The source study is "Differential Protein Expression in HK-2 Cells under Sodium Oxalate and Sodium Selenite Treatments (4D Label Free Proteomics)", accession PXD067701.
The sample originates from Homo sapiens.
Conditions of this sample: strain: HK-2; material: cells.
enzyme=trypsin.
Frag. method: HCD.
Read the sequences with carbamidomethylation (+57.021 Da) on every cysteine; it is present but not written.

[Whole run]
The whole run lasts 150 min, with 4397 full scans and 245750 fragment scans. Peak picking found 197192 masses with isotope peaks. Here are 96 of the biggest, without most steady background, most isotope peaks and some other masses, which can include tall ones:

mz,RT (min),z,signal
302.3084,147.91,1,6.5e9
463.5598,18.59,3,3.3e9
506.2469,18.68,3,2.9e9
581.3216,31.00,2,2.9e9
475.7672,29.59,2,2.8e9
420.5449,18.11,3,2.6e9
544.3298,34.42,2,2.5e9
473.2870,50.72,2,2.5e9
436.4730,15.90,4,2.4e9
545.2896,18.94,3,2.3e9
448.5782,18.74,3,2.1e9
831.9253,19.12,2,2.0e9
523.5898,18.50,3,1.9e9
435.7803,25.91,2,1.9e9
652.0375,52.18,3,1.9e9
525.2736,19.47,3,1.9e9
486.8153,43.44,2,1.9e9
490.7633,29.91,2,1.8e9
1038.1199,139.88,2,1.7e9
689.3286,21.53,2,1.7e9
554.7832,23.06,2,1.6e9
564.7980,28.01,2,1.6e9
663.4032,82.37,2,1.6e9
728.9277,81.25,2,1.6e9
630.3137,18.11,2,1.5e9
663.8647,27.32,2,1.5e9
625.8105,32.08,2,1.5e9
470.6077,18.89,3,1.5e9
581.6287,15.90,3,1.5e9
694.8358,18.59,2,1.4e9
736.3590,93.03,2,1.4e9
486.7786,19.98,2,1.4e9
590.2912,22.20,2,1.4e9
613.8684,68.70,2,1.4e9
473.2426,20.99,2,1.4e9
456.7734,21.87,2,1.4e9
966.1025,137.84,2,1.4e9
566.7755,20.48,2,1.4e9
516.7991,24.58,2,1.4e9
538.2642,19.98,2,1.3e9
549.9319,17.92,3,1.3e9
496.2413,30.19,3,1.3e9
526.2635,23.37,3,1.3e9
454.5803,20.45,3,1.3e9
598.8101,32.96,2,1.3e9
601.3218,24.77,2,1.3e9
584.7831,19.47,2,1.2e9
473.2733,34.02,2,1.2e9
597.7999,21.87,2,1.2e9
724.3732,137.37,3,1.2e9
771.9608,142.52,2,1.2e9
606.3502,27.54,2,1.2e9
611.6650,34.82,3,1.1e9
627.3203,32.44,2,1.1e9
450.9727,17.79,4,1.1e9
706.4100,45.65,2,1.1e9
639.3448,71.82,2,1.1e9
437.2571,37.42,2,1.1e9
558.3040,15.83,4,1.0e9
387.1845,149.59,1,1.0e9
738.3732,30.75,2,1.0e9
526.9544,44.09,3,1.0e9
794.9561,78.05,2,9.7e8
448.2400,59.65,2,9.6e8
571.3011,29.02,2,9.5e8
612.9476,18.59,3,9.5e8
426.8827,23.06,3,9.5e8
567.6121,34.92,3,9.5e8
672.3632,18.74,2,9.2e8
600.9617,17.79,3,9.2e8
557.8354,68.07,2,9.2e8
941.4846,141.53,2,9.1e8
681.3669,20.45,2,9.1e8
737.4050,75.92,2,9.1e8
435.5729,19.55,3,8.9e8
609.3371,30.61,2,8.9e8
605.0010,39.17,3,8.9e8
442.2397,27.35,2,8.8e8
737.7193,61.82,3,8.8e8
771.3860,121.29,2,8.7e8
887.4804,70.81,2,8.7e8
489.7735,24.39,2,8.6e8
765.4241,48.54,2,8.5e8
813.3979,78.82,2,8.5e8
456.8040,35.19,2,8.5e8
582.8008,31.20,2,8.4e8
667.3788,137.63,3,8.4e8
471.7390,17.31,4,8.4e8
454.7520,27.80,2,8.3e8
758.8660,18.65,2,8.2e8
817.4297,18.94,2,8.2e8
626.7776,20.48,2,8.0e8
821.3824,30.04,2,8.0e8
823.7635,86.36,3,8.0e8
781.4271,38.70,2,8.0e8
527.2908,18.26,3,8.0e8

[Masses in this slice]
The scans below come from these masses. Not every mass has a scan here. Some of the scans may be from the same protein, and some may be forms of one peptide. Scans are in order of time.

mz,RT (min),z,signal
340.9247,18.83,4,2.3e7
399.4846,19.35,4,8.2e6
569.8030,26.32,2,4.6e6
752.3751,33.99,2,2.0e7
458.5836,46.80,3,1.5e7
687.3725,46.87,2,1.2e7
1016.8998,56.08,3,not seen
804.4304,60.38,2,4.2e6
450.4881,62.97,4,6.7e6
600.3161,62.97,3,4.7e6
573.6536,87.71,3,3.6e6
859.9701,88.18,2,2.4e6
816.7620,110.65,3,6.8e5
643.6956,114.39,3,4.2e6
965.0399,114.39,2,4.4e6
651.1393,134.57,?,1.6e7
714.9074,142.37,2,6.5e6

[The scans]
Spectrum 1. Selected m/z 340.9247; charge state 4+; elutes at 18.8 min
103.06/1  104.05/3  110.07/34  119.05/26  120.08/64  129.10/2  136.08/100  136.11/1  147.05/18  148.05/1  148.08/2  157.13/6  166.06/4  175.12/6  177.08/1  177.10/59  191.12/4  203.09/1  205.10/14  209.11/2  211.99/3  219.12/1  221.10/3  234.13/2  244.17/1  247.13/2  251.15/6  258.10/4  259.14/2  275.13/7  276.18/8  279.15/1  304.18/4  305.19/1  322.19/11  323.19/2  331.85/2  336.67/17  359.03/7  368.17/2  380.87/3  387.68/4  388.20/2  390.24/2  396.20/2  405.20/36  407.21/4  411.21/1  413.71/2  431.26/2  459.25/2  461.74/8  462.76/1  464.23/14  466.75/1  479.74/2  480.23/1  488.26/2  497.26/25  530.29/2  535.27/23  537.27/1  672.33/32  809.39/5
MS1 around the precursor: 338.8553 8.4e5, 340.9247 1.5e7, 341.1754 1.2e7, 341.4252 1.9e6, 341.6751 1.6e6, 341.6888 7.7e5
Putative peptide: YGFAIHHAGMTR
Chance of being right: 0.99
Not ruled out: -
Fragment ions: 104.05 immonium M, 110.07 immonium H, 120.08 immonium F, 136.08 immonium Y, 175.12 y1, 177.10 internal GF-CO, 191.12 internal FA-CO, 203.09 b2-H2O, 205.10 internal GF, 209.11 internal HA, 219.12 internal FA, 221.10 b2, 247.13 internal HH-CO, 251.15 internal IH, 259.14 y2-NH3, 275.13 internal HH, 322.19 internal AIH, 331.85 y9^3+, 336.67 y6^2+, 380.87 y10^3+, 405.20 y7^2+, 407.21 y3, 459.25 internal AIHH, 461.74 y8^2+, 464.23 y4, 488.26 y9-H2O^2+, 497.26 y9^2+, 535.27 y5, 672.33 y6, 809.39 y7

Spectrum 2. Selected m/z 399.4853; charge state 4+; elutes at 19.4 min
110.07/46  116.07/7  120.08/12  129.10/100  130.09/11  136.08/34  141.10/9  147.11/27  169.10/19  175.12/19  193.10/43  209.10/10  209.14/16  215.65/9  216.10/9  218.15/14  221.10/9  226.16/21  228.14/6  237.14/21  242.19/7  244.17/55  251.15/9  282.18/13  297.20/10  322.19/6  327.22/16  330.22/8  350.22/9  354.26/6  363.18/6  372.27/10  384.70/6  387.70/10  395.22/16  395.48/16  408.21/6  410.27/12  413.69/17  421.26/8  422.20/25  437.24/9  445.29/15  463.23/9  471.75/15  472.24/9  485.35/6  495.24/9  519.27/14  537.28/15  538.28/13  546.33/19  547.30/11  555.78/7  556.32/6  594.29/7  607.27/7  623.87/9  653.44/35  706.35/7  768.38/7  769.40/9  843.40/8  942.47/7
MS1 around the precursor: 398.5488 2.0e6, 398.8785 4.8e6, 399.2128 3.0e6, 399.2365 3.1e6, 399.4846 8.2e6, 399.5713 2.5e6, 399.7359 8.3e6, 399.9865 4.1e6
Putative peptide: KGYEEVHVPALKPK
Chance of being right: 0.99
Not ruled out: -
Fragment ions: 110.07 immonium H, 129.10 y1-H2O, 130.09 y1-NH3, 136.08 immonium Y, 147.11 y1, 169.10 b2-NH3, 193.10 internal GY-CO, 209.14 internal VH-CO, 221.10 internal GY, 226.16 y2-H2O, 237.14 internal VH, 242.19 internal LK, 244.17 y2, 282.18 internal PAL, 297.20 y8^3+, 327.22 y6^2+, 330.22 y9^3+, 372.27 y3, 395.22 parent-NH3^4+, 395.48 parent-NH3^4+ isotope, 413.69 b7-NH3^2+, 422.20 b7^2+, 445.29 y8^2+, 463.23 b8-NH3^2+, 471.75 b8^2+, 485.35 y4, 555.78 b10^2+, 607.27 b5, 623.87 y11^2+, 653.44 y6, 706.35 b6, 843.40 b7, 942.47 b8

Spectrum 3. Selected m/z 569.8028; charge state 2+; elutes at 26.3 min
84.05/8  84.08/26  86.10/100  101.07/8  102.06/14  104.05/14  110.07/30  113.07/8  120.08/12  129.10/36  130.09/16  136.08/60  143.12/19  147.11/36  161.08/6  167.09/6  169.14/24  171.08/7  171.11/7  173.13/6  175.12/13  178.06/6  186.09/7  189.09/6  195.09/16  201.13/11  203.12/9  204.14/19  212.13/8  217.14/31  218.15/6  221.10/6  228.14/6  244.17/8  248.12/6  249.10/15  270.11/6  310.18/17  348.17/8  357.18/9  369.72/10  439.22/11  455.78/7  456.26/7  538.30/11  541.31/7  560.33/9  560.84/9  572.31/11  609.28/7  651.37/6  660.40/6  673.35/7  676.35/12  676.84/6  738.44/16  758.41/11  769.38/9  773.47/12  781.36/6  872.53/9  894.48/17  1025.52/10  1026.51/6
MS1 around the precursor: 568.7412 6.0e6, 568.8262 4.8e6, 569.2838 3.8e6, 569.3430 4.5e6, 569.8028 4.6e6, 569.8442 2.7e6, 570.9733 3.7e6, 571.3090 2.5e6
Putative peptide: IMNEIVYEK
Chance of being right: 0.80
Not ruled out: none of these, probability 0.20
Fragment ions: 84.05 immonium E-H2O, 84.08 immonium K-NH3, 86.10 immonium L/I, 102.06 immonium E, 104.05 immonium M, 129.10 y1-H2O, 130.09 y1-NH3, 136.08 immonium Y, 147.11 y1, 217.14 a2, 357.18 internal NEI, 439.22 y3, 538.30 y4, 651.37 y5, 894.48 y7, 1025.52 y8

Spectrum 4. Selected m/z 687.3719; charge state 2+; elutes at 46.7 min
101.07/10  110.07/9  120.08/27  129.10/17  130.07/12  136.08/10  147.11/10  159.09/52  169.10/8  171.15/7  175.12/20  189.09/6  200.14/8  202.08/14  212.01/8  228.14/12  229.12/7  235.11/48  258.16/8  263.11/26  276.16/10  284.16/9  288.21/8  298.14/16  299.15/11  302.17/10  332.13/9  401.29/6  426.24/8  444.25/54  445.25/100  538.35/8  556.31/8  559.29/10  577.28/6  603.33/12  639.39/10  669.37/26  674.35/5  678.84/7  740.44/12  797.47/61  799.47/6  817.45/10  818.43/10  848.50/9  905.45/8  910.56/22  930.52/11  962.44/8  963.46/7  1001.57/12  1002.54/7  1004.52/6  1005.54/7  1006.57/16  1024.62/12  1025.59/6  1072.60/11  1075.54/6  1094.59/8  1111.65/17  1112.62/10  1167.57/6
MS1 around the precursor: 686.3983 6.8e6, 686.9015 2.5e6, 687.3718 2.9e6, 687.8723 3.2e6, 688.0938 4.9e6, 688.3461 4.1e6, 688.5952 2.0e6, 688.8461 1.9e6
Putative peptide: DFSNLGTTHLLR
Chance of being right: 0.99
Not ruled out: -
Fragment ions: 110.07 immonium H, 120.08 immonium F, 175.12 y1, 235.11 a2, 263.11 b2, 288.21 y2, 332.13 b3-H2O, 401.29 y3, 538.35 y4, 556.31 y10^2+, 639.39 y5, 678.84 parent-NH3^2+, 740.44 y6, 797.47 y7, 910.56 y8, 1006.57 y9-H2O, 1024.62 y9, 1094.59 y10-NH3, 1111.65 y10

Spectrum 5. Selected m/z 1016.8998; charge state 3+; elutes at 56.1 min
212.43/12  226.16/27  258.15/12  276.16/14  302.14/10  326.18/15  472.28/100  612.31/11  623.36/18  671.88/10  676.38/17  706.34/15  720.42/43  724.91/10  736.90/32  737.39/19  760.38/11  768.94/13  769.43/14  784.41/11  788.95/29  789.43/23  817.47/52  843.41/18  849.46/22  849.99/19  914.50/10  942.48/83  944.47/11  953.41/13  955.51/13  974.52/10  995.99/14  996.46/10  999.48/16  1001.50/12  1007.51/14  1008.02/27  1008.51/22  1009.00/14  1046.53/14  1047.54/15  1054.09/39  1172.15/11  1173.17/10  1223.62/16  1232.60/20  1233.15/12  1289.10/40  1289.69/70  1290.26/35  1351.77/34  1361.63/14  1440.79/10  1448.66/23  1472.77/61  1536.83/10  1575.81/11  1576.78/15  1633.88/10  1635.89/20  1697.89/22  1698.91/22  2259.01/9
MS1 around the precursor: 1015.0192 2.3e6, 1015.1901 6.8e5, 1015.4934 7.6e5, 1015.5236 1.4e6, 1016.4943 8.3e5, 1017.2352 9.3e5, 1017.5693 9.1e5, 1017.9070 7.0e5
Compared with scan 2, this peptide measures about 1453.77 Da heavier. The peaks in common include that scan's b6, b7 and b8. Shifted by that mass, divided by the ion's charge: scan 2's y6^2+ to 1054.09 (y19^2+ here), y8^2+ to 1172.15 (y21^2+ here).
Putative peptide: KGYEEVHVPALKPKPFGSEEQLLPVEK
Chance of being right: 0.90
Not ruled out: -
Fragment ions: 258.15 y2-H2O, 276.16 y2, 472.28 y4, 612.31 b11^2+, 676.38 b12^2+, 706.34 b6, 724.91 b13^2+, 788.95 b14^2+, 843.41 b7, 849.46 y15^2+, 942.48 b8, 974.52 b18-NH3^2+, 1047.54 b19^2+, 1054.09 y19^2+, 1172.15 y21^2+, 1223.62 b11, 1472.77 y13, 1697.89 y15

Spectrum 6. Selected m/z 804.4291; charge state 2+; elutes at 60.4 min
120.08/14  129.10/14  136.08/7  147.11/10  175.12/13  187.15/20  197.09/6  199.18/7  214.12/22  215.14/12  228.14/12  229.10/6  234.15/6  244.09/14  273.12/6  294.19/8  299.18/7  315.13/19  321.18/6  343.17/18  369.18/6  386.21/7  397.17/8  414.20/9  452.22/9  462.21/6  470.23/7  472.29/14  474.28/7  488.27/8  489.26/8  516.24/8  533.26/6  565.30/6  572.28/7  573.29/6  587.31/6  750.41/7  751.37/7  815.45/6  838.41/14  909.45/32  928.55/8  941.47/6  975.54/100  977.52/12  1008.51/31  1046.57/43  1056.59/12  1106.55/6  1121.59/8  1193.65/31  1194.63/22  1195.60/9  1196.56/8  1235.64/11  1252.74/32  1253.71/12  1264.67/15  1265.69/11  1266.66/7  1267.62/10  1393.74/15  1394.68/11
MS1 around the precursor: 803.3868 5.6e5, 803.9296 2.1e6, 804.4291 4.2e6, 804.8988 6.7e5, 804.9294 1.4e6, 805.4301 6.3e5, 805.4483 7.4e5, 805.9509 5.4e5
Putative peptide: TLSANLVASGELMSSK
Chance of being right: 0.99
Not ruled out: -
Fragment ions: 129.10 y1-H2O, 147.11 y1, 187.15 a2, 215.14 b2, 234.15 y2, 273.12 internal SAN, 299.18 internal ANL, 321.18 y3, 452.22 y4, 470.23 b5-NH3, 565.30 y5, 751.37 y7, 838.41 y8, 909.45 y9, 1008.51 y10, 1121.59 y11, 1235.64 y12, 1393.74 y14

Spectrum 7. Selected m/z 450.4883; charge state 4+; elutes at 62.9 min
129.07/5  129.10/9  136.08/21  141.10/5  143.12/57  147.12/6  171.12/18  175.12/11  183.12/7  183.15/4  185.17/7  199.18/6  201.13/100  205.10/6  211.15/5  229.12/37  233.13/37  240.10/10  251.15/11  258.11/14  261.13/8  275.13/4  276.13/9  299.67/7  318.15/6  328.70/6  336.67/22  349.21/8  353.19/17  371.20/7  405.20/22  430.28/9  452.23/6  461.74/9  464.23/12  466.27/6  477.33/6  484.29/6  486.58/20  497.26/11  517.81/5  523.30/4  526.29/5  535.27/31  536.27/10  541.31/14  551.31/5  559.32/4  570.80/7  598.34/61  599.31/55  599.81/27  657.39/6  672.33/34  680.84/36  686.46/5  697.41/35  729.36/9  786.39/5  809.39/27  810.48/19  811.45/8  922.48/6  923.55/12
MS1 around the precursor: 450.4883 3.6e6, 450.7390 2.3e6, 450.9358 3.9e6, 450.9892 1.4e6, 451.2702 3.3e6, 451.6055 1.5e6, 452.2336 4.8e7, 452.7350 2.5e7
Compared with scan 1, this peptide measures about 438.25 Da heavier. The peaks in common include scan 1's y4, y5, y6, y6^2+, y7, y7^2+, y8^2+ and y9^2+.
Putative peptide: DLLPYGFAIHHAGMTR
Chance of being right: 0.99
Not ruled out: -
Fragment ions: 129.07 internal AG, 136.08 immonium Y, 175.12 y1, 183.15 internal LP-CO, 201.13 a2, 205.10 internal GF, 211.15 internal LP, 229.12 b2, 233.13 internal PY-CO, 251.15 internal IH, 261.13 internal PY, 275.13 internal HH, 318.15 internal PYG, 336.67 y6^2+, 405.20 y7^2+, 461.74 y8^2+, 464.23 y4, 486.58 y13^3+, 497.26 y9^2+, 535.27 y5, 570.80 y10^2+, 672.33 y6, 680.84 y12^2+, 729.36 y13^2+, 809.39 y7, 922.48 y8

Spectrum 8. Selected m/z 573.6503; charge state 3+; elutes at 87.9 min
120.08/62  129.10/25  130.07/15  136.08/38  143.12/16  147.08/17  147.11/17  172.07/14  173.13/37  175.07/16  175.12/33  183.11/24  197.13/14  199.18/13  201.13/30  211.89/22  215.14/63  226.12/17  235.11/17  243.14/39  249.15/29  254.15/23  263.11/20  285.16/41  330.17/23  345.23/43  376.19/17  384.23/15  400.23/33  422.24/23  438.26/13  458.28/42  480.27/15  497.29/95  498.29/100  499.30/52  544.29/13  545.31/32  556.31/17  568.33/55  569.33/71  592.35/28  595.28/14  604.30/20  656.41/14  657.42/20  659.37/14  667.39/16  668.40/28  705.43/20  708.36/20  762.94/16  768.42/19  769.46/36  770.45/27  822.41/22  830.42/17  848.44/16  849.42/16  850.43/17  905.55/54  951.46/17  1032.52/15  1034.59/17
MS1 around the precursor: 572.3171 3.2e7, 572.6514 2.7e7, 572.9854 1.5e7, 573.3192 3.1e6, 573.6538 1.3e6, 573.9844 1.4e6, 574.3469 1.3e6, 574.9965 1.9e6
Putative peptide: NGLVIASLENYSPVSR
Chance of being right: 0.99
Not ruled out: -
Fragment ions: 136.08 immonium Y, 172.07 b2, 175.12 y1, 285.16 b3, 384.23 b4, 458.28 y4, 545.31 y5, 708.36 y6, 822.41 y7, 951.46 y8

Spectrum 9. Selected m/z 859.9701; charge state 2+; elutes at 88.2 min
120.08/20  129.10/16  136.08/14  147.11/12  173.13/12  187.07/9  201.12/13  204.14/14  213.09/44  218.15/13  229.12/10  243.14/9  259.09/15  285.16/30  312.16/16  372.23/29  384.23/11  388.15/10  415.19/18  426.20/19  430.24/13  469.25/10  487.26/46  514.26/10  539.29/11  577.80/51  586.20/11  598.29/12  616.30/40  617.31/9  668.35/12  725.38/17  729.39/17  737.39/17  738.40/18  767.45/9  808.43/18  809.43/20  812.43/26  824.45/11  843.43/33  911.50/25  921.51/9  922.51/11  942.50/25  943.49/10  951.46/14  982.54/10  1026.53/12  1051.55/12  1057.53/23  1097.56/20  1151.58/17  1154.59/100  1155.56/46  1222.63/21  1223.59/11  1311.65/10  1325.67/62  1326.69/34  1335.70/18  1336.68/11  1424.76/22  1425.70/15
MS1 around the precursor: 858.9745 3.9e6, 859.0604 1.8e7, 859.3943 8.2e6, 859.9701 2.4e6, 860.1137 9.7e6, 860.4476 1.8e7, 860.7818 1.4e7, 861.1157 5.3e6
Same neutral mass as scan 8, in a different charge state and at about the same time. The peaks in common include that scan's b3, b4 and y8.
Putative peptide: NGLVIASLENYSPVSR
Chance of being right: 0.65
Not ruled out: none of these, probability 0.35
Fragment ions: 136.08 immonium Y, 285.16 b3, 384.23 b4, 668.35 y12^2+, 951.46 y8, 1151.58 y10, 1222.63 y11, 1335.70 y12

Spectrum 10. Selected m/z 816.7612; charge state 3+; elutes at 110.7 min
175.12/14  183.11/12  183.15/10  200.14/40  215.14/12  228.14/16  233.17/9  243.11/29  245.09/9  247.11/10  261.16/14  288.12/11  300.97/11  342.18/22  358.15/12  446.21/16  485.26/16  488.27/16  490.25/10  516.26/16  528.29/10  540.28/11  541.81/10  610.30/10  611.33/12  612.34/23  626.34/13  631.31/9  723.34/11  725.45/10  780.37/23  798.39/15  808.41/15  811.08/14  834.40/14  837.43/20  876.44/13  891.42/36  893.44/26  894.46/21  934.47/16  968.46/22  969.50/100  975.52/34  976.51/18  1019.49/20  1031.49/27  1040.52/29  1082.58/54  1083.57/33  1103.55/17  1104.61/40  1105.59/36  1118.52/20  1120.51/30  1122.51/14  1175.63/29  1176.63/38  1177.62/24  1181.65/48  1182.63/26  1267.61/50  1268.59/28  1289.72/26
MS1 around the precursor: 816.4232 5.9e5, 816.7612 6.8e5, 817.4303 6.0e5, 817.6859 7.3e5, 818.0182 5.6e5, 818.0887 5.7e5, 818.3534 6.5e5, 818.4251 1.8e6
Putative peptide: RQVLDLEDLVFTQGSHFMANK
Chance of being right: 0.99
Not ruled out: -
Fragment ions: 261.16 y2, 446.21 y8^2+, 485.26 b8^2+, 610.30 y5, 612.34 b5, 811.08 parent-NH3^3+, 834.40 y7, 891.42 y8, 969.50 b8, 1019.49 y9, 1082.58 b9, 1120.51 y10, 1181.65 b10, 1267.61 y11

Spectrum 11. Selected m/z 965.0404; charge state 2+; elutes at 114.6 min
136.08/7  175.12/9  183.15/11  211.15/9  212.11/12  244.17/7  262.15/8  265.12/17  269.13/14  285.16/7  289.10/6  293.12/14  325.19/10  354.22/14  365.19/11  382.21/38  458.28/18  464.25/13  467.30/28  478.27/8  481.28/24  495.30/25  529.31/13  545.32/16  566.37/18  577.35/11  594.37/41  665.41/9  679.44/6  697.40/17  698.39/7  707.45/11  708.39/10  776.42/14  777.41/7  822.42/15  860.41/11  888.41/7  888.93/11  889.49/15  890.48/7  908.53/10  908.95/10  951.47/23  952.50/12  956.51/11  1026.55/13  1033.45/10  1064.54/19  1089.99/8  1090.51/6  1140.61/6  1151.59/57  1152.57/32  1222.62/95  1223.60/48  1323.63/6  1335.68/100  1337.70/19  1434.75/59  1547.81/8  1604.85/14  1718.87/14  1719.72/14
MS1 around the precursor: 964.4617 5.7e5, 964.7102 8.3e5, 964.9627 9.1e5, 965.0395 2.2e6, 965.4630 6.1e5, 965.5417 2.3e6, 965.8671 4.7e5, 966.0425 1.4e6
Compared with scan 8, the neutral mass is about 210.14 Da heavier. The peaks in common include that scan's y1, y4, y5, y7 and y8. Shifted by that mass: that scan's b2 to 382.21 (b4 here), b3 to 495.30 (b5 here), b4 to 594.37 (b6 here).
Putative peptide: LPNGLVIASLENYSPVSR
Chance of being right: 0.99
Not ruled out: -
Fragment ions: 136.08 immonium Y, 175.12 y1, 183.15 a2, 211.15 b2, 212.11 internal PN, 262.15 y2, 269.13 internal PNG, 285.16 internal NGL, 325.19 b3, 354.22 a4, 365.19 b4-NH3, 382.21 b4, 458.28 y4, 467.30 a5, 478.27 b5-NH3, 481.28 internal PNGLV, 495.30 b5, 545.32 y5, 566.37 a6, 577.35 b6-NH3, 594.37 b6, 707.45 b7, 708.39 y6, 822.42 y7, 951.47 y8, 956.51 parent-NH3^2+, 1064.54 y9, 1151.59 y10, 1222.62 y11, 1335.68 y12, 1434.75 y13, 1604.85 y15

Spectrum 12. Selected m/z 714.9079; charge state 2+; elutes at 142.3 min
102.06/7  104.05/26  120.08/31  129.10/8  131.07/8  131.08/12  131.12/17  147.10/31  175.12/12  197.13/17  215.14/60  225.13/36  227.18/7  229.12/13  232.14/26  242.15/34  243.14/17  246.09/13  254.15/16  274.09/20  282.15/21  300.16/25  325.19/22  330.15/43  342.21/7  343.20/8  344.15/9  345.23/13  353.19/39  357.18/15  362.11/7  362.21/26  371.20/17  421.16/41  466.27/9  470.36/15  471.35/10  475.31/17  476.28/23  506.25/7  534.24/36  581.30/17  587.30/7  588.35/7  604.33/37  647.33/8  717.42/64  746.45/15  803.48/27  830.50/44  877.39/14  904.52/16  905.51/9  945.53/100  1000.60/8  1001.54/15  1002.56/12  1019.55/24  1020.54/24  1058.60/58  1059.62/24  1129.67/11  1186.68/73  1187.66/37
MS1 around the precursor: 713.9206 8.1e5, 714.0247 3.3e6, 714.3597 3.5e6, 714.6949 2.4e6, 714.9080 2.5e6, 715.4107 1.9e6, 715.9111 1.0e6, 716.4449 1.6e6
Putative peptide: ELGALDILQMLGR
Chance of being right: 0.99
Not ruled out: -
Fragment ions: 102.06 a1, 104.05 immonium M, 175.12 y1, 215.14 a2, 225.13 b2-H2O, 227.18 internal IL, 229.12 internal LD, 232.14 y2, 242.15 internal LQ, 243.14 b2, 282.15 b3-H2O, 300.16 b3, 342.21 internal LDI, 343.20 a4, 345.23 y3, 353.19 b4-H2O, 371.20 b4, 466.27 b5-H2O, 476.28 y4, 581.30 b6-H2O, 587.30 y5-NH3, 604.33 y5, 717.42 y6, 830.50 y7, 945.53 y8, 1058.60 y9, 1129.67 y10, 1186.68 y11

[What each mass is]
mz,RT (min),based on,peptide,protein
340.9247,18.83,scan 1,YGFAIHHAGMTR,SNRNP200
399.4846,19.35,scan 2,KGYEEVHVPALKPK,SNRNP200
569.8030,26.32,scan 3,IMNEIVYEK (uncertain),"SNRNP200, if the peptide is right"
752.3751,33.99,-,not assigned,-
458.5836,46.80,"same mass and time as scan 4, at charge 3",DFSNLGTTHLLR,UQCRC2
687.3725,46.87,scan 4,DFSNLGTTHLLR,UQCRC2
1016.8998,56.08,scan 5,KGYEEVHVPALKPKPFGSEEQLLPVEK,SNRNP200
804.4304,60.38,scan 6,TLSANLVASGELMSSK,SNRNP200
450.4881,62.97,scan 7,DLLPYGFAIHHAGMTR,SNRNP200
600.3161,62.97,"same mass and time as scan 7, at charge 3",DLLPYGFAIHHAGMTR,SNRNP200
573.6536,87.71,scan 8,NGLVIASLENYSPVSR,UQCRC2
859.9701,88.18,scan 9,NGLVIASLENYSPVSR (uncertain),"UQCRC2, if the peptide is right"
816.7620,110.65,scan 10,RQVLDLEDLVFTQGSHFMANK,SNRNP200
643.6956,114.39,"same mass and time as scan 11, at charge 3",LPNGLVIASLENYSPVSR,UQCRC2
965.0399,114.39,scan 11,LPNGLVIASLENYSPVSR,UQCRC2
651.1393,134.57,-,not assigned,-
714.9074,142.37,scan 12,ELGALDILQMLGR,SNRNP200

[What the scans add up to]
- Scans 1, 2, 5, 6, 7, 10 and 12: 7 peptides of U5 small nuclear ribonucleoprotein 200 kDa helicase (SNRNP200, O75643). These scans cover residues 239-254, 406-426, 440-466, 776-791 and 843-855 of its 2136 residues. Scan 3 may belong here too.
- Scans 4, 8 and 11: 3 peptides of Cytochrome b-c1 complex subunit 2, mitochondrial (UQCRC2, P22695). These scans cover residues 43-60 and 73-84 of its 453 residues. Scan 9 may belong here too.